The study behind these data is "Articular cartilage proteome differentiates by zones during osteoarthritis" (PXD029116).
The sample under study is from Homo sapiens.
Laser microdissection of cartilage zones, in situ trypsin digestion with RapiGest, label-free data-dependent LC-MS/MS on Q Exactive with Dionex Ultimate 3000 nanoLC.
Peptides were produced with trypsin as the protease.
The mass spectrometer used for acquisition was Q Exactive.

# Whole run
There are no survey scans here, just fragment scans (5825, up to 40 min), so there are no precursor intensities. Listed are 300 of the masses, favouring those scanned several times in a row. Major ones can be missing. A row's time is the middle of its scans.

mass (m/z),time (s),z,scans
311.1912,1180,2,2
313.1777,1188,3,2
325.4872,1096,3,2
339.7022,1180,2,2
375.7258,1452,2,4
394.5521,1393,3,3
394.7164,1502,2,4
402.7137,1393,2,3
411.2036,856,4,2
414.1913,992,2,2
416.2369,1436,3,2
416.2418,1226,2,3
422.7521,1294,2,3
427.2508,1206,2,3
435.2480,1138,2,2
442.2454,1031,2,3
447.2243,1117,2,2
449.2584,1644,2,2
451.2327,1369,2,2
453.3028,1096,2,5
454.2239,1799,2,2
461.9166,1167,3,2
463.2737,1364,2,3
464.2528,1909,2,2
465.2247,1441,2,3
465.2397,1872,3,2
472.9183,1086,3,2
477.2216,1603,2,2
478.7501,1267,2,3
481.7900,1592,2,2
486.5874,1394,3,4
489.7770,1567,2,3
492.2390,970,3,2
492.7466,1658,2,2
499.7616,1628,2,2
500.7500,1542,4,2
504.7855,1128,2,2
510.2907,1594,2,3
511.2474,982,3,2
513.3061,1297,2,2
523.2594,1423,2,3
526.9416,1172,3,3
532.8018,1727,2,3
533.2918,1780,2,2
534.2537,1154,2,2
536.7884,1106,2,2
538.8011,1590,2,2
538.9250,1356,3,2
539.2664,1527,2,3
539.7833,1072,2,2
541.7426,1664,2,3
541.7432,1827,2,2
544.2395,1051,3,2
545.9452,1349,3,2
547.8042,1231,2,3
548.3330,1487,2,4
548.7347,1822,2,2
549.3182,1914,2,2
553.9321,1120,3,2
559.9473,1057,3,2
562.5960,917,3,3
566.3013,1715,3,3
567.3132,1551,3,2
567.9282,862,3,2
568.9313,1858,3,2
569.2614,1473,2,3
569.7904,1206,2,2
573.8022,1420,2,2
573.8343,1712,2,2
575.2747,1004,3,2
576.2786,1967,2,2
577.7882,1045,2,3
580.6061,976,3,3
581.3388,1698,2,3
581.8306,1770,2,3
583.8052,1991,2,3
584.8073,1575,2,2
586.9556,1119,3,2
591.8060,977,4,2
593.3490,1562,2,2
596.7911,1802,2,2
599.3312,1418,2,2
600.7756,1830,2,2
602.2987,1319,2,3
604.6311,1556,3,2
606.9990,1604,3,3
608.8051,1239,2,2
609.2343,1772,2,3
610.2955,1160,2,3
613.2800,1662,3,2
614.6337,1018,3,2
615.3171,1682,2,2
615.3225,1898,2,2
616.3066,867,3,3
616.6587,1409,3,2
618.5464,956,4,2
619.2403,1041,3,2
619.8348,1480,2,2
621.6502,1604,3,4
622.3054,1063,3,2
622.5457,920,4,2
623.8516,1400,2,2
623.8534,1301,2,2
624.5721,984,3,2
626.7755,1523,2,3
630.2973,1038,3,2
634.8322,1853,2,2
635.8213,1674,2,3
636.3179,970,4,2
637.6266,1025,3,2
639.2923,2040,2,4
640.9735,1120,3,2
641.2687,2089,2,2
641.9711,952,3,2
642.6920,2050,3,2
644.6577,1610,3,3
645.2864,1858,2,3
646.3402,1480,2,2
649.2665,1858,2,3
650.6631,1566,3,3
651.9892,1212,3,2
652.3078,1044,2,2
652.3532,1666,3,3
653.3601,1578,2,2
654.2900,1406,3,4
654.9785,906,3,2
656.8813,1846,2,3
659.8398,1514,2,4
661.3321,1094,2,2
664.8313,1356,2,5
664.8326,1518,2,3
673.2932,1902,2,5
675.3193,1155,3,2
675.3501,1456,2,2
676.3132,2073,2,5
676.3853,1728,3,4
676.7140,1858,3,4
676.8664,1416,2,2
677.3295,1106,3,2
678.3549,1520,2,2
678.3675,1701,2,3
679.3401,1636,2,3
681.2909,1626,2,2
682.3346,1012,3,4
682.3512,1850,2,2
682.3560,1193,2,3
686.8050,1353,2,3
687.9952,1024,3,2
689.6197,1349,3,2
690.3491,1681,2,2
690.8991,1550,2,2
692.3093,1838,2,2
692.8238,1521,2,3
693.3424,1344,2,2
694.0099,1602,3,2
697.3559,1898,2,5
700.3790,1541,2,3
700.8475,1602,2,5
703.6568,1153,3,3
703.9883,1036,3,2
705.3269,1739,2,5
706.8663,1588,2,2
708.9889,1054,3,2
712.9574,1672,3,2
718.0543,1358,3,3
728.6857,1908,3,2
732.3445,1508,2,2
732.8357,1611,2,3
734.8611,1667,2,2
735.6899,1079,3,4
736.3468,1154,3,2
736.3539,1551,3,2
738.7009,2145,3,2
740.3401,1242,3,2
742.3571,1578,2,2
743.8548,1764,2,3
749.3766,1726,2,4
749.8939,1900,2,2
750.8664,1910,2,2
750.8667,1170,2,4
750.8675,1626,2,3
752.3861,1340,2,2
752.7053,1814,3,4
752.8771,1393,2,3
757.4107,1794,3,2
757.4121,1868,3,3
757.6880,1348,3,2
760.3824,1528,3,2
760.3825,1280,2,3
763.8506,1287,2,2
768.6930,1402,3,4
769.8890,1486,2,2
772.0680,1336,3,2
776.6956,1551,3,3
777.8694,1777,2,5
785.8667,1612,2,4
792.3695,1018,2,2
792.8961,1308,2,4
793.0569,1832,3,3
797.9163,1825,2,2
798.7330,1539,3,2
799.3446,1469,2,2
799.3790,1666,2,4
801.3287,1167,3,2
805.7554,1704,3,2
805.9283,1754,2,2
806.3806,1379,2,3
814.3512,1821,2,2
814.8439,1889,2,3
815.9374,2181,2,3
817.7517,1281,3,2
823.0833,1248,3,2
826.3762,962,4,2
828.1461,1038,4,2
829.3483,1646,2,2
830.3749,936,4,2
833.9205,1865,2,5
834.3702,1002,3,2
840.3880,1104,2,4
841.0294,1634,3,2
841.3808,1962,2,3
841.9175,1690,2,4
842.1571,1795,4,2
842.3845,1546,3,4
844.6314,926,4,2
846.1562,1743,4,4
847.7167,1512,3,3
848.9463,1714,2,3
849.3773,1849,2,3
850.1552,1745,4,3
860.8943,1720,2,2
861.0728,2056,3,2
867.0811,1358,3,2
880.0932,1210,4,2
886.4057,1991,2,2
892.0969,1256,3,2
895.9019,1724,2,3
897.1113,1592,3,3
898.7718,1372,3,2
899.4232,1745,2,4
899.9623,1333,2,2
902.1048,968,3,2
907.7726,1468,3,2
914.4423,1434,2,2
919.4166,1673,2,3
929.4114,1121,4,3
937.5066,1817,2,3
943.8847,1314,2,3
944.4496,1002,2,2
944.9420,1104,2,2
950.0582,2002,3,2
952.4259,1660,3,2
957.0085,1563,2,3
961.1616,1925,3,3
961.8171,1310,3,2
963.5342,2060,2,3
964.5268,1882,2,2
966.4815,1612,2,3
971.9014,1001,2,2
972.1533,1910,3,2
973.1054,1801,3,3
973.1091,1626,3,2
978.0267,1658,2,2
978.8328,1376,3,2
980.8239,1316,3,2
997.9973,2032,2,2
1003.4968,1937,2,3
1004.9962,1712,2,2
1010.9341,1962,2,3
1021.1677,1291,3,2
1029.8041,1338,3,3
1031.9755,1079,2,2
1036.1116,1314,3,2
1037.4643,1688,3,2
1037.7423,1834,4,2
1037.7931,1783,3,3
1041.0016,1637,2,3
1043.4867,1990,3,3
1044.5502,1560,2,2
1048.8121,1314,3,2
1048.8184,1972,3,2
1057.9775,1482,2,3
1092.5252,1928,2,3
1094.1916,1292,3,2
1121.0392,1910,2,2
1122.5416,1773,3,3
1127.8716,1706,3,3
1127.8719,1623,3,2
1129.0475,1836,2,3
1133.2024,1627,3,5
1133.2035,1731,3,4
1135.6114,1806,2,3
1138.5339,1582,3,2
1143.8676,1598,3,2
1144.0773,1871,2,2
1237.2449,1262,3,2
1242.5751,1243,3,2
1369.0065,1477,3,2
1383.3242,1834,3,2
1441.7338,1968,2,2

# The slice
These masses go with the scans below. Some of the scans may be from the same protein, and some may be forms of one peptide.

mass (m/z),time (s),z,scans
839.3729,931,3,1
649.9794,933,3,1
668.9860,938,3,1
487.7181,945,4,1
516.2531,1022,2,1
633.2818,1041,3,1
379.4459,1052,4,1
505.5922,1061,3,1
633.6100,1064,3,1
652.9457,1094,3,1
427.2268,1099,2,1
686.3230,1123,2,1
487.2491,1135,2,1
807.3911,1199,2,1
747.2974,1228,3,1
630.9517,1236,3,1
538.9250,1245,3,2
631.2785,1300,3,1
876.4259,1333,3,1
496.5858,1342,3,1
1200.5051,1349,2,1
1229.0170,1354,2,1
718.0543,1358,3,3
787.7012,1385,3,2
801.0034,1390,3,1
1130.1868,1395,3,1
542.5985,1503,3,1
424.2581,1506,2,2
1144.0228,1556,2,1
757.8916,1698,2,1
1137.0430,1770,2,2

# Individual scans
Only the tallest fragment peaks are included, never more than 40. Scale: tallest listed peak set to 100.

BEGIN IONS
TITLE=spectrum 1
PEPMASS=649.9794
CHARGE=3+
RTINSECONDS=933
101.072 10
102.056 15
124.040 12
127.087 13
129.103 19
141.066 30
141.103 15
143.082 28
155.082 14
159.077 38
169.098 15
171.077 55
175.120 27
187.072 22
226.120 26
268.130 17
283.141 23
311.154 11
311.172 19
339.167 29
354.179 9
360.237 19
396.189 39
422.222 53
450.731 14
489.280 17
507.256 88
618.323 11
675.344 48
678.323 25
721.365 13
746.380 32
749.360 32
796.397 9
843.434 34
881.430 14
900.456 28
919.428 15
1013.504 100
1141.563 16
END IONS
Possible peptides:
1) GEPGSAGPQGPPGPSGEEGKR (90%)
From: Collagen alpha-2(I) chain (COL1A2, P08123)
Fragment assignments: y(1) (175.120); y(3) (360.237); y(4) (489.280); y(5) (618.323); y(6) (675.344); y(10) (1013.504); y(10)++ (507.256); y(19)++ (881.430); b(2) (187.072); a(2) (159.077); internal AGP (226.120); internal GPQ (283.141); internal PGPS (339.167); internal AGPQ (354.179); internal PGPSG (396.189); imm. Q (101.072); imm. E (102.056)

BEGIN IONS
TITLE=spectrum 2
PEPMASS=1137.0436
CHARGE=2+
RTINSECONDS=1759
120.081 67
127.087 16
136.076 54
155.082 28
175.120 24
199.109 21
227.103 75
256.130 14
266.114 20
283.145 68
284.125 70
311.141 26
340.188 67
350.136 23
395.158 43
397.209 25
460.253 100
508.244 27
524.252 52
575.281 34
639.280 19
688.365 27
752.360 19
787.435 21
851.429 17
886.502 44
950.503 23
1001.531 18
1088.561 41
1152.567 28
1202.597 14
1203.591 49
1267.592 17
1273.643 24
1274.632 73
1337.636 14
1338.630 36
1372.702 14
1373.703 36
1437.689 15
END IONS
Possible peptides:
1) FYEGPELVADSN[Deamidated]VVLDTTM[Oxidation]R (98%)
From: Cartilage oligomeric matrix protein (COMP, P49747)
Fragment assignments: y(1) (175.120); y(4) (524.252); y(5) (639.280); y(6) (752.360); y(7) (851.429); y(8) (950.503); y(10) (1152.567); y(11) (1267.592); y(12) (1338.630); y(13) (1437.689); b(2) (311.141); y(4)-CH4SO (460.253); y(5)-CH4SO (575.281); y(6)-CH4SO (688.365); y(7)-CH4SO (787.435); y(8)-CH4SO (886.502); y(9)-CH4SO (1001.531); y(10)-CH4SO (1088.561); y(11)-CH4SO (1203.591); y(12)-CH4SO (1274.632); y(13)-CH4SO (1373.703); a(2) (283.145); internal EGP-H2O (266.114); internal EGP (284.125); internal PEL (340.188); internal YEG (350.136); internal GPEL (397.209); imm. F (120.081); imm. Y (136.076)

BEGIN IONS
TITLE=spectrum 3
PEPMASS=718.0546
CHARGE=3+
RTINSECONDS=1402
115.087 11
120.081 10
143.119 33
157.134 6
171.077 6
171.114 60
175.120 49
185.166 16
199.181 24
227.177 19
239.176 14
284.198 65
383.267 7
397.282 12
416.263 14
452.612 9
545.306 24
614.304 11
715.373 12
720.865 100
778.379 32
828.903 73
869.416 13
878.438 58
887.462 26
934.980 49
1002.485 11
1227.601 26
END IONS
Possible peptides:
1) VAIIVTDGRPQDQVN[Deamidated]EVAAR (75%)
2) VAIIVTDGRPQDQ[Deamidated]VNEVAAR (25%)
Too few site-determining ions to place the modification firmly.
From: Matrilin-3 (MATN3, O15232)
Fragment assignments for the first candidate: y(1) (175.120); y(4) (416.263); y(5) (545.306); y(8) (887.462); y(9) (1002.485); y(11) (1227.601); y(11)++ (614.304); y(13)++ (720.865); y(14)++ (778.379); y(15)++ (828.903); y(16)++ (878.438); y(17)++ (934.980); b(2) (171.114); b(3) (284.198); b(4) (397.282); a(2) (143.119); internal II-CO (199.181); internal II (227.177)

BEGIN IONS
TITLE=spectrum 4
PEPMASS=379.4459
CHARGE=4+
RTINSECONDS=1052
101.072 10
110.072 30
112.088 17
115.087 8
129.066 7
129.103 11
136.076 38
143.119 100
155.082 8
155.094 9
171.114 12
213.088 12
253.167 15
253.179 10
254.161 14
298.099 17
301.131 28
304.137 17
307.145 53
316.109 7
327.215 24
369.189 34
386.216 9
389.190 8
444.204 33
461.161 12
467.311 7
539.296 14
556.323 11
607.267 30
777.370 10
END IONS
Possible peptides:
1) GLRPDQAGIYHC[Carbamidomethyl]K (99%)
From: Cartilage intermediate layer protein 2 (CILP2, Q8IUL8)
Fragment assignments: y(2) (307.145); y(3) (444.204); y(4) (607.267); y(4)++ (304.137); y(6) (777.370); y(6)++ (389.190); b(2) (171.114); b(3) (327.215); b(5) (539.296); y(1)-H2O (129.103); a(2) (143.119); internal AG (129.066); internal PD (213.088); internal RP (254.161); internal HC[Carbamidomethyl] (298.099); internal YH (301.131); internal RPD (369.189); internal YHC[Carbamidomethyl] (461.161); imm. Q (101.072); imm. H (110.072); imm. R-NH3 (112.088); imm. Y (136.076)

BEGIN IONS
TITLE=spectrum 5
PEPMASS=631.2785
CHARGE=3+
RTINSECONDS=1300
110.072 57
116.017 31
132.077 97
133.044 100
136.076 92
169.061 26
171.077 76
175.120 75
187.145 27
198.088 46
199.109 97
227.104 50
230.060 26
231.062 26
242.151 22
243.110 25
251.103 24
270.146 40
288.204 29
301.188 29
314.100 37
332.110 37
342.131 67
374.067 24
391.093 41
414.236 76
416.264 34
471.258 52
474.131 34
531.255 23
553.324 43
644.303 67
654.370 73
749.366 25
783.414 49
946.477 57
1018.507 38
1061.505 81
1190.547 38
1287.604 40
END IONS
Possible peptides:
1) C[Carbamidomethyl]N[Deamidated]DTIPEDYETHQLR (98%)
From: Cartilage oligomeric matrix protein (COMP, P49747)
Fragment assignments: y(1) (175.120); y(2) (288.204); y(3) (416.264); y(4) (553.324); y(5) (654.370); y(6) (783.414); y(7) (946.477); y(8) (1061.505); y(8)++ (531.255); y(9) (1190.547); y(10) (1287.604); y(10)++ (644.303); b(3) (391.093); b(3)-NH3 (374.067); b(4)-H2O (474.131); a(1) (133.044); internal PE-CO (199.109); internal PE (227.104); internal N[Deamidated]D (231.062); internal QL (242.151); internal N[Deamidated]DT-H2O (314.100); internal N[Deamidated]DT (332.110); internal PED (342.131); imm. H (110.072); imm. Y (136.076)

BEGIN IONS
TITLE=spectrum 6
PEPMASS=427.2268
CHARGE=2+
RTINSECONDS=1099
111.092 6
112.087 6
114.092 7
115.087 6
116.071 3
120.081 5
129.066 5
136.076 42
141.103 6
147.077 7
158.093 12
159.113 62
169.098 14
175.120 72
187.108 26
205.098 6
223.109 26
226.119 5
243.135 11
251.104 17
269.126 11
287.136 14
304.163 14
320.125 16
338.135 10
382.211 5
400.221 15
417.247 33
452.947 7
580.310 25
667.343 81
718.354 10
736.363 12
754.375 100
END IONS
Possible peptides:
1) VSSYLQ[Deamidated]R (99%)
From: Matrilin-3 (MATN3, O15232)
Fragment assignments: y(1) (175.120); y(2) (304.163); y(3) (417.247); y(4) (580.310); y(5) (667.343); y(6) (754.375); b(2) (187.108); y(1)-NH3 (158.093); y(2)-NH3 (287.136); y(3)-NH3 (400.221); y(6)-H2O (736.363); b(2)-H2O (169.098); a(2) (159.113); internal SY-CO (223.109); internal LQ[Deamidated] (243.135); internal SY (251.104); internal SSY-H2O (320.125); internal SSY (338.135); imm. R-NH3 (112.087); imm. Y (136.076)

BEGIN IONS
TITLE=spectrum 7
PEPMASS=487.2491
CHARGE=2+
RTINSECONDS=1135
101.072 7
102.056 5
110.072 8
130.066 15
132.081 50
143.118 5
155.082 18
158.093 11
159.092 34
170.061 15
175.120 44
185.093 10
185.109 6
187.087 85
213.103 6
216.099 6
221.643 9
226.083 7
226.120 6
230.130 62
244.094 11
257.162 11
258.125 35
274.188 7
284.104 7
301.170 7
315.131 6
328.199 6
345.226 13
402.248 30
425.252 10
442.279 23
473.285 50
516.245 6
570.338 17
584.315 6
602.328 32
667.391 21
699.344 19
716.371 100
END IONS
Possible peptides:
1) AWNEAGAVR (99%)
From: Cartilage intermediate layer protein 2 (CILP2, Q8IUL8)
Fragment assignments: y(1) (175.120); y(2) (274.188); y(3) (345.226); y(4) (402.248); y(5) (473.285); y(6) (602.328); y(7) (716.371); b(2) (258.125); y(1)-NH3 (158.093); y(2)-NH3 (257.162); y(3)-NH3 (328.199); y(6)-H2O (584.315); y(7)-NH3 (699.344); a(2) (230.130); internal NE-CO (216.099); internal NE-H2O (226.083); internal NE (244.094); internal NEA (315.131); imm. E (102.056); imm. W (159.092)

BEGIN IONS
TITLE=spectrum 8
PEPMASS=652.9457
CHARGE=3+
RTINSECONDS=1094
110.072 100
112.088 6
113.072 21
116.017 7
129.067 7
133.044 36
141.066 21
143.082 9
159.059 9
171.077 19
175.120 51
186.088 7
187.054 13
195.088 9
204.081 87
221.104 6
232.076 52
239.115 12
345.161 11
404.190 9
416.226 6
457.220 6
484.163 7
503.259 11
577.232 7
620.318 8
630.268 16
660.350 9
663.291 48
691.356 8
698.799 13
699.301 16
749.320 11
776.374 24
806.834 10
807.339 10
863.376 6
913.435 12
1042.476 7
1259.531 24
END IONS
Possible peptides:
1) C[Carbamidomethyl]ALN[Deamidated]THGC[Carbamidomethyl]EHIC[Carbamidomethyl]VNDR (99%)
From: Matrilin-3 (MATN3, O15232)
Fragment assignments: y(1) (175.120); y(3) (404.190); y(4) (503.259); y(5) (663.291); y(6) (776.374); y(7) (913.435); y(7)++ (457.220); y(8) (1042.476); y(10) (1259.531); y(10)++ (630.268); y(11)++ (698.799); y(12)++ (749.320); y(13)++ (806.834); y(14)++ (863.376); b(2) (232.076); b(3) (345.161); a(1) (133.044); a(2) (204.081); internal HG (195.088); internal TH-H2O (221.104); internal TH (239.115); internal HGC[Carbamidomethyl]E (484.163); imm. H (110.072); imm. R-NH3 (112.088); y(11)++ M+1 (699.301); y(13)++ M+1 (807.339)

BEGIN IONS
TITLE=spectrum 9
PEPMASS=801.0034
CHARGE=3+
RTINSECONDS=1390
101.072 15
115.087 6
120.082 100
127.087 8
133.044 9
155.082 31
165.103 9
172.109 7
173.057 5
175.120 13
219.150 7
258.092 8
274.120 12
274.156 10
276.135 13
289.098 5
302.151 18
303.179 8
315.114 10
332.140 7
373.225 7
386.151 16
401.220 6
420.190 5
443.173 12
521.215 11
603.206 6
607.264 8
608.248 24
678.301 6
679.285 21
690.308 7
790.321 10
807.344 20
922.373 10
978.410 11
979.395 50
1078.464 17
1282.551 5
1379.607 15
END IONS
Possible peptides:
1) GSFQC[Carbamidomethyl]GPC[Carbamidomethyl]QPGFVGDQASGC[Carbamidomethyl]Q[Deamidated]R (85%)
From: Cartilage oligomeric matrix protein (COMP, P49747)
Fragment assignments: y(1) (175.120); y(4) (521.215); y(5) (608.248); y(6) (679.285); y(7) (807.344); y(8) (922.373); y(9) (979.395); y(10) (1078.464); y(12) (1282.551); y(13) (1379.607); y(13)++ (690.308); b(4) (420.190); y(7)-NH3 (790.321); b(3)-H2O (274.120); internal GP-CO (127.087); internal GP (155.082); internal GD (173.057); internal PC[Carbamidomethyl] (258.092); internal FQ (276.135); internal QC[Carbamidomethyl] (289.098); internal PGF (302.151); internal C[Carbamidomethyl]GP (315.114); internal PC[Carbamidomethyl]Q (386.151); internal PGFV (401.220); internal QC[Carbamidomethyl]GP (443.173); imm. Q (101.072); imm. F (120.082); imm. C(cam) (133.044)

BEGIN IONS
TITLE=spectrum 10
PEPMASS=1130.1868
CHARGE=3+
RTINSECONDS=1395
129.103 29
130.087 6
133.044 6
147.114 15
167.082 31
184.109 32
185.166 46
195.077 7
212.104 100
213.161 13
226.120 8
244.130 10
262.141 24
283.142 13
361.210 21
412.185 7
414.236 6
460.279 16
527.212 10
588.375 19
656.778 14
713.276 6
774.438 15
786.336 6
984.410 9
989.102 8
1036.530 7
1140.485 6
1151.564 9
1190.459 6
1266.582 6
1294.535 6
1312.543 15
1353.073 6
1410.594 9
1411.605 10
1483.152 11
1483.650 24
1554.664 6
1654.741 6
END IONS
Possible peptides:
1) LVPNPGQEDADRDGVGDVC[Carbamidomethyl]QDDFDADKVVDK (90%)
From: Cartilage oligomeric matrix protein (COMP, P49747)
Fragment assignments: y(1) (147.114); y(2) (262.141); y(3) (361.210); y(4) (460.279); y(5) (588.375); y(7) (774.438); y(9) (1036.530); y(10) (1151.564); y(11) (1266.582); y(27)++ (1483.152); b(2) (213.161); y(1)-H2O (129.103); y(1)-NH3 (130.087); y(2)-H2O (244.130); a(2) (185.166); internal PGQ (283.142); internal PGQE (412.185); internal ADKV (414.236); internal PGQED (527.212); imm. C(cam) (133.044); y(27)++ M+1 (1483.650)

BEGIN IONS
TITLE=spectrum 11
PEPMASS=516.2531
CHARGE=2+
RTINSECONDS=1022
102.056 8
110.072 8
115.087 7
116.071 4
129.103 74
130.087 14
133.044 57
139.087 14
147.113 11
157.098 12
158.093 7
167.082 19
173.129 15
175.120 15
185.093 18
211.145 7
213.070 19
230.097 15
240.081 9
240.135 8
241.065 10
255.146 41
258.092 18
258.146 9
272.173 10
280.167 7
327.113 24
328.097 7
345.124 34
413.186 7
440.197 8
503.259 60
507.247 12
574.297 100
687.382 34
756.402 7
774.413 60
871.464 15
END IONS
Possible peptides:
1) C[Carbamidomethyl]PSLAGSSPR (99%)
From: Cartilage intermediate layer protein 2 (CILP2, Q8IUL8)
Fragment assignments: y(1) (175.120); y(2) (272.173); y(5) (503.259); y(6) (574.297); y(7) (687.382); y(8) (774.413); y(9) (871.464); b(2) (258.092); b(3) (345.124); y(1)-NH3 (158.093); y(2)-NH3 (255.146); y(8)-H2O (756.402); b(2)-H2O (240.081); b(3)-H2O (327.113); b(4)-H2O (440.197); a(1) (133.044); a(2) (230.097); p-H2O++ (507.247); internal PS-CO (157.098); internal PS-H2O (167.082); internal PS (185.093)

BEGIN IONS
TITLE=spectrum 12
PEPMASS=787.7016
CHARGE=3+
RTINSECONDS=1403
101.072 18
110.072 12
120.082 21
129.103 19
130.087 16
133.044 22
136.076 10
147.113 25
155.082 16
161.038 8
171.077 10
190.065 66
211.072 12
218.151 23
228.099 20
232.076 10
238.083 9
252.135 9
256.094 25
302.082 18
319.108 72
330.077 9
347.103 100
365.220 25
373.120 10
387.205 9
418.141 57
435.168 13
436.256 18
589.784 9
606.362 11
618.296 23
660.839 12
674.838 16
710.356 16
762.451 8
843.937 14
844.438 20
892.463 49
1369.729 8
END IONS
Possible peptides:
1) [Carbamidomethyl]-C[Carbamidomethyl]EAC[Carbamidomethyl]PPGYSGPTHQGVGLAFAK (70%)
2) C[Carbamidomethyl]E[Carbamidomethyl]AC[Carbamidomethyl]PPGYSGPTHQGVGLAFAK (20%)
Too few site-determining ions to place the modification firmly.
From: Cartilage oligomeric matrix protein (COMP, P49747)
Fragment assignments for the first candidate: y(1) (147.113); y(2) (218.151); y(3) (365.220); y(4) (436.256); y(6) (606.362); y(8) (762.451); y(14) (1369.729); y(17)++ (843.937); y(18)++ (892.463); b(2) (347.103); b(3) (418.141); y(1)-H2O (129.103); y(1)-NH3 (130.087); a(1) (190.065); a(2) (319.108); internal PG (155.082); internal AC[Carbamidomethyl] (232.076); internal PPG (252.135); imm. Q (101.072); imm. H (110.072); imm. F (120.082); imm. C(cam) (133.044); imm. Y (136.076); y(17)++ M+1 (844.438)

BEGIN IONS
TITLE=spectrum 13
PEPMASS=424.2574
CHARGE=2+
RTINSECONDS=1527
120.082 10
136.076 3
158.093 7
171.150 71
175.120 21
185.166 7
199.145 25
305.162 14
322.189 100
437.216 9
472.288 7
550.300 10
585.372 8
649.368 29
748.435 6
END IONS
Possible peptides:
1) VVVLN[Deamidated]FR (99%)
From: Procollagen C-endopeptidase enhancer 2 (PCOLCE2, Q9UKZ9)
Fragment assignments: y(1) (175.120); y(2) (322.189); y(3) (437.216); y(4) (550.300); y(5) (649.368); y(6) (748.435); b(2) (199.145); y(1)-NH3 (158.093); y(2)-NH3 (305.162); a(2) (171.150); imm. F (120.082)

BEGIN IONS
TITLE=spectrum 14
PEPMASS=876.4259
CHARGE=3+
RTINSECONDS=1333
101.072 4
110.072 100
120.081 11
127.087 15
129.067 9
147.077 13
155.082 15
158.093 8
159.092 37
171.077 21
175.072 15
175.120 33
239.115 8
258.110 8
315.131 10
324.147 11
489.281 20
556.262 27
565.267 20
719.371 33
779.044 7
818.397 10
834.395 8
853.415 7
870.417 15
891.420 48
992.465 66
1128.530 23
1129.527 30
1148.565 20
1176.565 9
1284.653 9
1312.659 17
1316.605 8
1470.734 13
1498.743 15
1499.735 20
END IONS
Possible peptides:
1) SSTGPGEQLRN[Deamidated]ALWHTGDTESQVR (80%)
2) SSTGPGEQ[Deamidated]LRNALWHTGDTESQVR (10%)
Too few site-determining ions to place the modification firmly.
From: Cartilage oligomeric matrix protein (COMP, P49747)
Fragment assignments for the first candidate: y(1) (175.120); y(4) (489.281); y(6) (719.371); y(7) (834.395); y(8) (891.420); y(9) (992.465); y(10) (1129.527); y(10)++ (565.267); y(13) (1499.735); y(21)++ (1176.565); b(2) (175.072); b(11) (1128.530); b(13) (1312.659); b(14) (1498.743); b(15)++ (818.397); y(1)-NH3 (158.093); b(3)-H2O (258.110); b(4)-H2O (315.131); b(11)-NH3++ (556.262); a(2) (147.077); a(13) (1284.653); a(14) (1470.734); p-H2O+++ (870.417); internal GP-CO (127.087); internal GP (155.082); internal HT (239.115); internal WH (324.147); imm. Q (101.072); imm. H (110.072); imm. W (159.092)

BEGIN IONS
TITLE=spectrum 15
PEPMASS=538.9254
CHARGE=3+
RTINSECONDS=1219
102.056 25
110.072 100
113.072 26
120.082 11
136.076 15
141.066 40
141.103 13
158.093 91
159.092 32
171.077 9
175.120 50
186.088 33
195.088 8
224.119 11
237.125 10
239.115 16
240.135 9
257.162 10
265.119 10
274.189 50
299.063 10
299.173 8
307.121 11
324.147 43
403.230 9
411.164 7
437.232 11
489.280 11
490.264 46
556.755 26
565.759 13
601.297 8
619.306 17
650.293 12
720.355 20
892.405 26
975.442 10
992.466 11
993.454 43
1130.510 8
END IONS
Possible peptides:
1) NALWHTGDTESQ[Deamidated]VR (99%)
From: Cartilage oligomeric matrix protein (COMP, P49747)
Fragment assignments: y(1) (175.120); y(2) (274.189); y(3) (403.230); y(4) (490.264); y(5) (619.306); y(6) (720.355); y(8) (892.405); y(9) (993.454); y(10) (1130.510); y(10)++ (565.759); b(2) (186.088); b(3) (299.173); y(2)-NH3 (257.162); y(4)-NH3++ (237.125); y(5)-H2O (601.297); y(9)-H2O (975.442); y(10)-H2O++ (556.755); y(11)-NH3++ (650.293); a(2) (158.093); internal HT (239.115); internal WH (324.147); internal HTGD (411.164); internal LWH (437.232); imm. E (102.056); imm. H (110.072); imm. W (159.092)

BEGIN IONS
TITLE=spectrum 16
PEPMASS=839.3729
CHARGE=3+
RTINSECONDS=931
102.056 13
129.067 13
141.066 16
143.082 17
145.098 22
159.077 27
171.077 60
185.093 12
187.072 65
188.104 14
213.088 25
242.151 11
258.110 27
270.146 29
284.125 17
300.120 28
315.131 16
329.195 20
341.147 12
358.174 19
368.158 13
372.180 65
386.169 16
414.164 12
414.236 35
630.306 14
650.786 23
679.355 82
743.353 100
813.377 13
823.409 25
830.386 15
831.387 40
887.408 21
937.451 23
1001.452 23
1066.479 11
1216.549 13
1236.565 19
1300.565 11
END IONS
Possible peptides: no peptide assigned

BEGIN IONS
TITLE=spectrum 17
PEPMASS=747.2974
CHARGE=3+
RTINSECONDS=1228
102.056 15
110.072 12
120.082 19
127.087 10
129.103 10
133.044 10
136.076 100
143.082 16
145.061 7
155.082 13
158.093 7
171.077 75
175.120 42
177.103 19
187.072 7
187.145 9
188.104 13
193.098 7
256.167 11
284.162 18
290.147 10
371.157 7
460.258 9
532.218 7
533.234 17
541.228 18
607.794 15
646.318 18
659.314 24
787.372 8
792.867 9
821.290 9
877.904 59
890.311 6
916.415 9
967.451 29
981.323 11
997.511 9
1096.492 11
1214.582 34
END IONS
Possible peptides:
1) SGSYHC[Carbamidomethyl]EC[Carbamidomethyl]YEGYTLNEDR (99%)
From: Matrilin-3 (MATN3, O15232)
Fragment assignments: y(1) (175.120); y(2) (290.147); y(4) (533.234); y(5) (646.318); y(8) (967.451); y(9) (1096.492); b(2) (145.061); b(5) (532.218); b(7) (821.290); b(8) (981.323); y(1)-NH3 (158.093); imm. E (102.056); imm. H (110.072); imm. C(cam) (133.044); imm. Y (136.076)

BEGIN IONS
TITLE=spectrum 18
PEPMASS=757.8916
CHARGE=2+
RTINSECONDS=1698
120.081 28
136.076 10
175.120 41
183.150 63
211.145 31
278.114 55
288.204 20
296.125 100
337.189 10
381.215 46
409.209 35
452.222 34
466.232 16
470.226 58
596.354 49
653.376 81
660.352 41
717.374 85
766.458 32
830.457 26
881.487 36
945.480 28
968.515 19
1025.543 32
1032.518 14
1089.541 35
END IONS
Possible peptides:
1) QSPLGSDLGP[Oxidation]QMLR (55%)
2) QSPLGSDLGPQM[Oxidation]LR (40%)
Too few site-determining ions to place the modification firmly.
From: Cartilage oligomeric matrix protein (COMP, P49747)
Fragment assignments for the first candidate: y(1) (175.120); y(2) (288.204); y(5) (660.352); y(6) (717.374); y(7) (830.457); y(8) (945.480); y(9) (1032.518); y(10) (1089.541); b(3)-NH3 (296.125); b(4)-NH3 (409.209); b(5)-NH3 (466.232); internal PL-CO (183.150); internal PL (211.145); internal PLGSD (470.226)

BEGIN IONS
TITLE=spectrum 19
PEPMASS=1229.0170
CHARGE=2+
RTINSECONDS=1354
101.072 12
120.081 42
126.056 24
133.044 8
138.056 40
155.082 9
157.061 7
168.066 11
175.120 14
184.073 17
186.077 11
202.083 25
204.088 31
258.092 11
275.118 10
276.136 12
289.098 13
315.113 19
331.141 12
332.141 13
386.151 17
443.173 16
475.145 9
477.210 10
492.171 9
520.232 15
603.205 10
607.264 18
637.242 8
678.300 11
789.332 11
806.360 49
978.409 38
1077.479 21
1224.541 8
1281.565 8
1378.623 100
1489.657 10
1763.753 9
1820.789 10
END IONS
Possible peptides:
1) [Carbamidomethyl]-GSFQC[Carbamidomethyl]GPC[Carbamidomethyl]QPGFVGDQASGC[Carbamidomethyl]QR (70%)
From: Cartilage oligomeric matrix protein (COMP, P49747), if the peptide is right
Fragment assignments: y(1) (175.120); y(4) (520.232); y(5) (607.264); y(6) (678.300); y(7) (806.360); y(9) (978.409); y(10) (1077.479); y(11) (1224.541); y(12) (1281.565); y(13) (1378.623); y(16) (1763.753); y(17) (1820.789); b(2) (202.083); b(4) (477.210); b(5) (637.242); y(7)-NH3 (789.332); y(14)-NH3 (1489.657); b(2)-H2O (184.073); b(3)-H2O (331.141); internal GP (155.082); internal PC[Carbamidomethyl] (258.092); internal FQ (276.136); internal QC[Carbamidomethyl] (289.098); internal C[Carbamidomethyl]GP (315.113); internal PC[Carbamidomethyl]Q (386.151); internal QC[Carbamidomethyl]GP (443.173); internal C[Carbamidomethyl]GPC[Carbamidomethyl] (475.145); imm. Q (101.072); imm. F (120.081); imm. C(cam) (133.044)

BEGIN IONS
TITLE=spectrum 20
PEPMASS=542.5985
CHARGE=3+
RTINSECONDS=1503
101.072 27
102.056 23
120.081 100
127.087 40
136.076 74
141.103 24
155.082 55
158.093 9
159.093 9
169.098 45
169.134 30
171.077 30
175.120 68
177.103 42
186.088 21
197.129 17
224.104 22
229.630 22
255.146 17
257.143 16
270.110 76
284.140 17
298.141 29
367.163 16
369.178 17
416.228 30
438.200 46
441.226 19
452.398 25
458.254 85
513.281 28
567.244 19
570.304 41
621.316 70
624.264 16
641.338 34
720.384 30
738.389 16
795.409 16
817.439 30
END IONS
Possible peptides:
1) PGDPAEANGPVYPWR (99%)
From: Cartilage intermediate layer protein 2 (CILP2, Q8IUL8)
Fragment assignments: y(1) (175.120); y(3) (458.254); y(3)++ (229.630); y(4) (621.316); y(5) (720.384); y(6) (817.439); b(2) (155.082); b(3) (270.110); b(4) (367.163); b(5) (438.200); b(6) (567.244); y(1)-NH3 (158.093); y(3)-NH3 (441.226); a(2) (127.087); internal PA-CO (141.103); internal PA (169.098); internal PV-CO (169.134); internal AN (186.088); internal PV (197.129); internal PW (284.140); internal PAE (298.141); internal PAEA (369.178); imm. E (102.056); imm. Y (136.076); imm. W (159.093)

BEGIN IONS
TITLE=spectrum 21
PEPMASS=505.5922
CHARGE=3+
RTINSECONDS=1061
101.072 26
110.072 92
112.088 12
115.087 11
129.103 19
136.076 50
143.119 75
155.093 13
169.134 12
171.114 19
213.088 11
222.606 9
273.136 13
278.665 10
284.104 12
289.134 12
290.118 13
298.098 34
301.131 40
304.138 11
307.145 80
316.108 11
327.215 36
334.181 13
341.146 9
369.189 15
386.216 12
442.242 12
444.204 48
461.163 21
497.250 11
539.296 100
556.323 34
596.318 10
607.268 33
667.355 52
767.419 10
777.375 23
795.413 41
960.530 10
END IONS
The same neutral mass as scan 4, in a different charge state and at about the same time. Shared peaks include that scan's b(2), b(3), b(5), y(2), y(3), y(4), y(4)++ and y(6).
Possible peptides:
1) GLRPDQAGIYHC[Carbamidomethyl]K (99%)
From: Cartilage intermediate layer protein 2 (CILP2, Q8IUL8)
Fragment assignments: y(2) (307.145); y(3) (444.204); y(3)++ (222.606); y(4) (607.268); y(4)++ (304.138); y(6) (777.375); b(2) (171.114); b(3) (327.215); b(5) (539.296); b(6) (667.355); b(6)++ (334.181); b(8) (795.413); y(1)-H2O (129.103); y(2)-H2O (289.134); y(2)-NH3 (290.118); a(2) (143.119); a(8) (767.419); internal PD (213.088); internal YH-CO (273.136); internal HC[Carbamidomethyl] (298.098); internal YH (301.131); internal PDQ (341.146); internal RPD (369.189); internal YHC[Carbamidomethyl] (461.163); internal RPDQ (497.250); imm. Q (101.072); imm. H (110.072); imm. R-NH3 (112.088); imm. Y (136.076)

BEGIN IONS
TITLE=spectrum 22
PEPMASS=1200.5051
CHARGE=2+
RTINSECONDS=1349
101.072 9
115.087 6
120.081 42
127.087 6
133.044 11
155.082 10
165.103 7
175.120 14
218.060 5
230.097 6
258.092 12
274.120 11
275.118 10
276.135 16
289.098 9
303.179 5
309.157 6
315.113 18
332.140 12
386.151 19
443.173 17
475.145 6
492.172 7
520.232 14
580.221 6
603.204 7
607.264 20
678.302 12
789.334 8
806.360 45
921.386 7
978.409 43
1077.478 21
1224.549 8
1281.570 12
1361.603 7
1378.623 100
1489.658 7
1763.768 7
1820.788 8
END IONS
Against scan 9, the neutral mass is about 0.99 Da lighter. Recurring here: that scan's y(1). Shifted by that mass: that scan's y(4) to 520.232, y(5) to 607.264, y(6) to 678.302, y(7) to 806.360, y(8) to 921.386.
Possible peptides:
1) GSFQC[Carbamidomethyl]GPC[Carbamidomethyl]QPGFVGDQASGC[Carbamidomethyl]QR (99%)
From: Cartilage oligomeric matrix protein (COMP, P49747)
Fragment assignments: y(1) (175.120); y(2) (303.179); y(4) (520.232); y(5) (607.264); y(6) (678.302); y(7) (806.360); y(8) (921.386); y(9) (978.409); y(10) (1077.478); y(11) (1224.549); y(12) (1281.570); y(13) (1378.623); y(16) (1763.768); y(17) (1820.788); b(5) (580.221); y(7)-NH3 (789.334); y(13)-NH3 (1361.603); y(14)-NH3 (1489.658); b(3)-H2O (274.120); internal GP-CO (127.087); internal GP (155.082); internal C[Carbamidomethyl]G (218.060); internal PC[Carbamidomethyl]-CO (230.097); internal PC[Carbamidomethyl] (258.092); internal FQ (276.135); internal QC[Carbamidomethyl] (289.098); internal C[Carbamidomethyl]GP (315.113); internal PC[Carbamidomethyl]Q (386.151); internal QC[Carbamidomethyl]GP (443.173); internal C[Carbamidomethyl]GPC[Carbamidomethyl] (475.145); imm. Q (101.072); imm. F (120.081); imm. C(cam) (133.044)

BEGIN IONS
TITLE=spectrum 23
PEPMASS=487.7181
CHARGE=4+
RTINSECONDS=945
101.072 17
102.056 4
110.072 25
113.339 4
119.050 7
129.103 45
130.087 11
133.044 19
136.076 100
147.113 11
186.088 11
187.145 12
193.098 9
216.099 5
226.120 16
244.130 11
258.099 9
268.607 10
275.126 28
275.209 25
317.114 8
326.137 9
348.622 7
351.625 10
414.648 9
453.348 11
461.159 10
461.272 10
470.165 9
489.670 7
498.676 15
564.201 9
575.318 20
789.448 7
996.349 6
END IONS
Possible peptides:
1) HHC[Carbamidomethyl]EC[Carbamidomethyl]SQGYTLNADKK (99%)
From: Matrilin-3 (MATN3, O15232)
Fragment assignments: y(1) (147.113); y(2) (275.209); y(4) (461.272); y(5) (575.318); y(7) (789.448); b(2) (275.126); b(4) (564.201); b(7)++ (470.165); b(8) (996.349); b(8)++ (498.676); y(1)-H2O (129.103); y(1)-NH3 (130.087); b(7)-H2O++ (461.159); b(8)-H2O++ (489.670); internal QG (186.088); internal SQ (216.099); internal DK (244.130); imm. Q (101.072); imm. E (102.056); imm. H (110.072); imm. C(cam) (133.044); imm. Y (136.076)

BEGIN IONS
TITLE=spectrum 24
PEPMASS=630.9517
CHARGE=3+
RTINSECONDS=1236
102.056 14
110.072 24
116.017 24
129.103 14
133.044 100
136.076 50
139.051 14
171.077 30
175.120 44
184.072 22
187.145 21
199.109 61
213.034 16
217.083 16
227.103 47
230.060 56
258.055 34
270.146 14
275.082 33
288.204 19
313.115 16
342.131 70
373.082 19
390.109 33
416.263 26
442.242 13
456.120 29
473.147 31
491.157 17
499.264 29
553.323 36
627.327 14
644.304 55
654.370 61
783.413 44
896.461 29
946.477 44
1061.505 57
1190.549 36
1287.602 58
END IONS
Against scan 5, this peptide measures about 0.98 Da lighter. The peaks in common include scan 5's y(4), y(5), y(6), y(7), y(8), y(9), y(10) and y(10)++. Moved by the same mass: scan 5's b(3) to 390.109.
Possible peptides:
1) C[Carbamidomethyl]NDTIPEDYETHQLR (99%)
From: Cartilage oligomeric matrix protein (COMP, P49747)
Fragment assignments: y(1) (175.120); y(2) (288.204); y(3) (416.263); y(4) (553.323); y(5) (654.370); y(6) (783.413); y(7) (946.477); y(8) (1061.505); y(9) (1190.549); y(10) (1287.602); y(10)++ (644.304); b(2) (275.082); b(3) (390.109); b(4) (491.157); b(2)-NH3 (258.055); b(3)-NH3 (373.082); b(4)-H2O (473.147); a(1) (133.044); internal PE-CO (199.109); internal DT (217.083); internal PE (227.103); internal PED (342.131); imm. E (102.056); imm. H (110.072); imm. Y (136.076)

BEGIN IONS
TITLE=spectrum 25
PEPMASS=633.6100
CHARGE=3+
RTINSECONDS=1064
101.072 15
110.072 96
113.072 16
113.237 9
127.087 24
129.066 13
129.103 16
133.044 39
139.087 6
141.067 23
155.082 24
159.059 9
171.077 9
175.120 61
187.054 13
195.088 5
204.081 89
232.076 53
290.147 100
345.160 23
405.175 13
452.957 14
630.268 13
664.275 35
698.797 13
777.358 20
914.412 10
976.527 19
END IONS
Possible peptides:
1) C[Carbamidomethyl]ALGTHGC[Carbamidomethyl]QHIC[Carbamidomethyl]VN[Deamidated]DR (99%)
From: Matrilin-3 (MATN3, O15232)
Fragment assignments: y(1) (175.120); y(2) (290.147); y(3) (405.175); y(5) (664.275); y(6) (777.358); y(7) (914.412); y(10)++ (630.268); y(11)++ (698.797); b(2) (232.076); b(3) (345.160); a(1) (133.044); a(2) (204.081); internal HG (195.088); imm. Q (101.072); imm. H (110.072)

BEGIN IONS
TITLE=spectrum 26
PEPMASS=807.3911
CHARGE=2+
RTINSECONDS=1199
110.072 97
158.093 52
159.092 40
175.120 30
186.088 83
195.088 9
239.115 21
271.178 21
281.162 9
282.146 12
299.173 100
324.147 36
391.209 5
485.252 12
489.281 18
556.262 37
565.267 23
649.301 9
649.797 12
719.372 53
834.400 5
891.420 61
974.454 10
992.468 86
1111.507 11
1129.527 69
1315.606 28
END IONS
Against scan 15, the neutral mass is about 0.99 Da lighter. The peaks in common include that scan's b(2), b(3) and y(1). Shifted by that mass: scan 15's y(4) to 489.281, y(6) to 719.372, y(8) to 891.420, y(9) to 992.468, y(10) to 1129.527.
Possible peptides:
1) NALWHTGDTESQVR (99%)
From: Cartilage oligomeric matrix protein (COMP, P49747)
Fragment assignments: y(1) (175.120); y(4) (489.281); y(6) (719.372); y(7) (834.400); y(8) (891.420); y(9) (992.468); y(10) (1129.527); y(10)++ (565.267); y(11) (1315.606); b(2) (186.088); b(3) (299.173); b(4) (485.252); y(9)-H2O (974.454); y(10)-H2O (1111.507); y(10)-H2O++ (556.262); y(11)-H2O++ (649.301); y(11)-NH3++ (649.797); b(3)-H2O (281.162); b(3)-NH3 (282.146); a(2) (158.093); a(3) (271.178); internal HT (239.115); internal WH (324.147); imm. H (110.072); imm. W (159.092)

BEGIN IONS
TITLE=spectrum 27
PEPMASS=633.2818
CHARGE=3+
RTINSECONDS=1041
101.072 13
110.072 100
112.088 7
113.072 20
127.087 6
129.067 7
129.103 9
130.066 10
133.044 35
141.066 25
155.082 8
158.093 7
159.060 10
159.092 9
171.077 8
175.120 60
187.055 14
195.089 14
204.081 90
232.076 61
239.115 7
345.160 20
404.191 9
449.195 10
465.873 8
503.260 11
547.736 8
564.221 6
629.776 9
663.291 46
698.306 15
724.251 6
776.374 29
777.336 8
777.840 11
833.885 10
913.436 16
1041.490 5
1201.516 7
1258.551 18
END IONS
Against scan 25, the neutral mass is about 0.98 Da lighter. Recurring here: scan 25's b(2), b(3) and y(1). Moved by the same mass, divided by the ion's charge: scan 25's y(3) to 404.191, y(5) to 663.291, y(6) to 776.374, y(7) to 913.436, y(10)++ to 629.776.
Possible peptides:
1) C[Carbamidomethyl]ALGTHGC[Carbamidomethyl]QHIC[Carbamidomethyl]VNDR (99%)
From: Matrilin-3 (MATN3, O15232)
Fragment assignments: y(1) (175.120); y(3) (404.191); y(4) (503.260); y(5) (663.291); y(6) (776.374); y(7) (913.436); y(8) (1041.490); y(9) (1201.516); y(10) (1258.551); y(10)++ (629.776); y(11)++ (698.306); y(13)++ (777.336); y(14)++ (833.885); b(2) (232.076); b(3) (345.160); y(1)-NH3 (158.093); a(1) (133.044); a(2) (204.081); internal HG (195.089); internal TH (239.115); imm. Q (101.072); imm. H (110.072); imm. R-NH3 (112.088); y(13)++ M+1 (777.840)

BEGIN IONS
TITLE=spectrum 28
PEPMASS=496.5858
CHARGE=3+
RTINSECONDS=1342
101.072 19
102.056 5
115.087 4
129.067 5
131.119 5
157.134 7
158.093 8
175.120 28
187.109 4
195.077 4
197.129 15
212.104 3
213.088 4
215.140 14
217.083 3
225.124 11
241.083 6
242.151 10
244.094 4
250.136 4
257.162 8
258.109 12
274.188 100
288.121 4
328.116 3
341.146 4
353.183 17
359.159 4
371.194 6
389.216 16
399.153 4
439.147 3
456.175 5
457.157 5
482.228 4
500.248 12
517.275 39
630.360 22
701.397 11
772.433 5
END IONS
Possible peptides:
1) ELQETN[Deamidated]AALQDVR (95%)
From: Cartilage oligomeric matrix protein (COMP, P49747)
Fragment assignments: y(1) (175.120); y(2) (274.188); y(3) (389.216); y(4) (517.275); y(5) (630.360); y(6) (701.397); y(7) (772.433); b(3) (371.194); y(1)-NH3 (158.093); y(2)-NH3 (257.162); y(4)-NH3 (500.248); y(4)-H2O++ (250.136); b(2)-H2O (225.124); b(3)-H2O (353.183); b(4)-H2O (482.228); a(1) (102.056); a(2) (215.140); internal TN[Deamidated] (217.083); internal LQ (242.151); internal QD (244.094); internal QE (258.109); internal TN[Deamidated]A (288.121); internal QET-H2O (341.146); internal QET (359.159); imm. Q (101.072)

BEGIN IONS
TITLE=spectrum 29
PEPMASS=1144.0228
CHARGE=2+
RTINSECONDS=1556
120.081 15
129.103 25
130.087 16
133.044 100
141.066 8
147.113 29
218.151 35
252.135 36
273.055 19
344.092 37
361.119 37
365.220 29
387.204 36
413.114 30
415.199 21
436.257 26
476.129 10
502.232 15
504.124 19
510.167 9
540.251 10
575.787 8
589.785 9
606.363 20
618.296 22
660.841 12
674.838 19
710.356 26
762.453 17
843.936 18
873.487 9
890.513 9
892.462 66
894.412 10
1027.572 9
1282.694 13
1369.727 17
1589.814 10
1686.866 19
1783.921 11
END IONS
Possible peptides:
1) C[Pyro-carbamidomethyl]EAC[Carbamidomethyl]PPGYSGPTHQGVGLAFAK (75%)
From: Cartilage oligomeric matrix protein (COMP, P49747), if the peptide is right
Fragment assignments: y(1) (147.113); y(2) (218.151); y(3) (365.220); y(4) (436.257); y(6) (606.363); y(8) (762.453); y(9) (890.513); y(10) (1027.572); y(13) (1282.694); y(14) (1369.727); y(16) (1589.814); y(17) (1686.866); y(17)++ (843.936); y(18) (1783.921); y(18)++ (892.462); b(2) (273.055); b(3) (344.092); b(4) (504.124); y(1)-H2O (129.103); y(1)-NH3 (130.087); y(9)-NH3 (873.487); a(4) (476.129); internal PPG (252.135); internal EAC[Carbamidomethyl] (361.119); internal PPGY (415.199); internal PPGYS (502.232); imm. F (120.081); imm. C(cam) (133.044)

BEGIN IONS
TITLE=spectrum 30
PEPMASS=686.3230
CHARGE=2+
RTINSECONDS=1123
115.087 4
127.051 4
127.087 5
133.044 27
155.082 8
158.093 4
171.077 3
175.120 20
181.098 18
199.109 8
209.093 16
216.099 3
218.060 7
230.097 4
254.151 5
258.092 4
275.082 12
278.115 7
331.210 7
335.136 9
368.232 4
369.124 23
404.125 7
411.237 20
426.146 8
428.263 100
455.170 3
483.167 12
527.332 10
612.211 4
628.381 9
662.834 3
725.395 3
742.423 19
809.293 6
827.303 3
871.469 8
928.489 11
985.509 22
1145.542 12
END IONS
Possible peptides:
1) EPC[Carbamidomethyl]GGQ[Deamidated]NTVPGVR (99%)
From: Hyaluronan and proteoglycan link protein 1 (HAPLN1, P10915)
Fragment assignments: y(1) (175.120); y(3) (331.210); y(4) (428.263); y(5) (527.332); y(6) (628.381); y(7) (742.423); y(8) (871.469); y(9) (928.489); y(10) (985.509); y(11) (1145.542); y(1)-NH3 (158.093); y(4)-NH3 (411.237); y(7)-NH3 (725.395); b(2)-H2O (209.093); b(3)-H2O (369.124); b(4)-H2O (426.146); b(5)-H2O (483.167); b(6)-H2O (612.211); b(8)-H2O (827.303); a(2) (199.109); internal PG-CO (127.087); internal PG (155.082); internal NT (216.099); internal C[Carbamidomethyl]G (218.060); internal PC[Carbamidomethyl]-CO (230.097); internal VPG (254.151); internal PC[Carbamidomethyl] (258.092); internal C[Carbamidomethyl]GG (275.082); internal C[Carbamidomethyl]GGQ[Deamidated] (404.125); imm. C(cam) (133.044)

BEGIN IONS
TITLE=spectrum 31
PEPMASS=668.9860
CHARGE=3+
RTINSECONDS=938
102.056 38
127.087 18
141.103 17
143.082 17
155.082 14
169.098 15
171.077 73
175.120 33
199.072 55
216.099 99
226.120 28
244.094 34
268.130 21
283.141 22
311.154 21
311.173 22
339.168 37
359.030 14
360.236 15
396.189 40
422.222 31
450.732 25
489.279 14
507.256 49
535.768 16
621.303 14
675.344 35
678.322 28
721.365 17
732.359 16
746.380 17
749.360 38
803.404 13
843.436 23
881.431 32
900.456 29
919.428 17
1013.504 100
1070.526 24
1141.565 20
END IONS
Possible peptides: no peptide assigned

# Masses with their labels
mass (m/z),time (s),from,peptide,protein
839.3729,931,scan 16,unknown,-
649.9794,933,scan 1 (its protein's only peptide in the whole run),GEPGSAGPQGPPGPSGEEGKR,COL1A2 (rests on one peptide)
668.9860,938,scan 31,unknown,-
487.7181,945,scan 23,HHC[Carbamidomethyl]EC[Carbamidomethyl]SQGYTLNADKK,MATN3
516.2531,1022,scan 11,C[Carbamidomethyl]PSLAGSSPR,CILP2
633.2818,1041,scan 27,C[Carbamidomethyl]ALGTHGC[Carbamidomethyl]QHIC[Carbamidomethyl]VNDR,MATN3
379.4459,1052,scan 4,GLRPDQAGIYHC[Carbamidomethyl]K,CILP2
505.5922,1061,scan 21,GLRPDQAGIYHC[Carbamidomethyl]K,CILP2
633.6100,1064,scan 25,C[Carbamidomethyl]ALGTHGC[Carbamidomethyl]QHIC[Carbamidomethyl]VN[Deamidated]DR,MATN3
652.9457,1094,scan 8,C[Carbamidomethyl]ALN[Deamidated]THGC[Carbamidomethyl]EHIC[Carbamidomethyl]VNDR,MATN3
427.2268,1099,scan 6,VSSYLQ[Deamidated]R,MATN3
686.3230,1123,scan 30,EPC[Carbamidomethyl]GGQ[Deamidated]NTVPGVR,HAPLN1
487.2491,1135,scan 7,AWNEAGAVR,CILP2
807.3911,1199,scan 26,NALWHTGDTESQVR,COMP
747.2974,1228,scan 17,SGSYHC[Carbamidomethyl]EC[Carbamidomethyl]YEGYTLNEDR,MATN3
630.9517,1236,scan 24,C[Carbamidomethyl]NDTIPEDYETHQLR,COMP
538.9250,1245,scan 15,NALWHTGDTESQ[Deamidated]VR,COMP
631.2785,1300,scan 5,C[Carbamidomethyl]N[Deamidated]DTIPEDYETHQLR,COMP
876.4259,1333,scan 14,SSTGPGEQLRN[Deamidated]ALWHTGDTESQVR (site uncertain),COMP
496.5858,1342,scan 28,ELQETN[Deamidated]AALQDVR,COMP
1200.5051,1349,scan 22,GSFQC[Carbamidomethyl]GPC[Carbamidomethyl]QPGFVGDQASGC[Carbamidomethyl]QR,COMP
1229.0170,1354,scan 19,[Carbamidomethyl]-GSFQC[Carbamidomethyl]GPC[Carbamidomethyl]QPGFVGDQASGC[Carbamidomethyl]QR (uncertain),"COMP, if the peptide is right"
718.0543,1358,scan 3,VAIIVTDGRPQDQVN[Deamidated]EVAAR (site uncertain),MATN3
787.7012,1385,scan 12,[Carbamidomethyl]-C[Carbamidomethyl]EAC[Carbamidomethyl]PPGYSGPTHQGVGLAFAK (site uncertain),COMP
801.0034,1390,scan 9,GSFQC[Carbamidomethyl]GPC[Carbamidomethyl]QPGFVGDQASGC[Carbamidomethyl]Q[Deamidated]R,COMP
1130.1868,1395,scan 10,LVPNPGQEDADRDGVGDVC[Carbamidomethyl]QDDFDADKVVDK,COMP
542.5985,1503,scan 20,PGDPAEANGPVYPWR,CILP2
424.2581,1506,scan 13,VVVLN[Deamidated]FR,PCOLCE2
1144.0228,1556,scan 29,C[Pyro-carbamidomethyl]EAC[Carbamidomethyl]PPGYSGPTHQGVGLAFAK (uncertain),"COMP, if the peptide is right"
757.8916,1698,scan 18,QSPLGSDLGP[Oxidation]QMLR (site uncertain),COMP
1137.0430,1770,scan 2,FYEGPELVADSN[Deamidated]VVLDTTM[Oxidation]R,COMP

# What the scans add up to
- Scans 2, 5, 9, 10, 12, 14, 15, 18, 22, 24, 26 and 28: 9 peptides of Cartilage oligomeric matrix protein (COMP, P49747). These scans cover residues 23-49, 151-172, 202-223, 486-516, 642-665, 699-718 and 741-755 of its 757 residues. Scans 19 and 29 may belong here too.
- Scans 3, 6, 8, 17, 23, 25 and 27: 6 peptides of Matrilin-3 (MATN3, O15232). These scans cover residues 190-209, 287-302, 310-343, 352-367 and 458-464 of its 486 residues.
- Scans 4, 7, 11, 20 and 21: 4 peptides of Cartilage intermediate layer protein 2 (CILP2, Q8IUL8). These scans cover residues 348-369, 420-429 and 868-882 of its 1156 residues.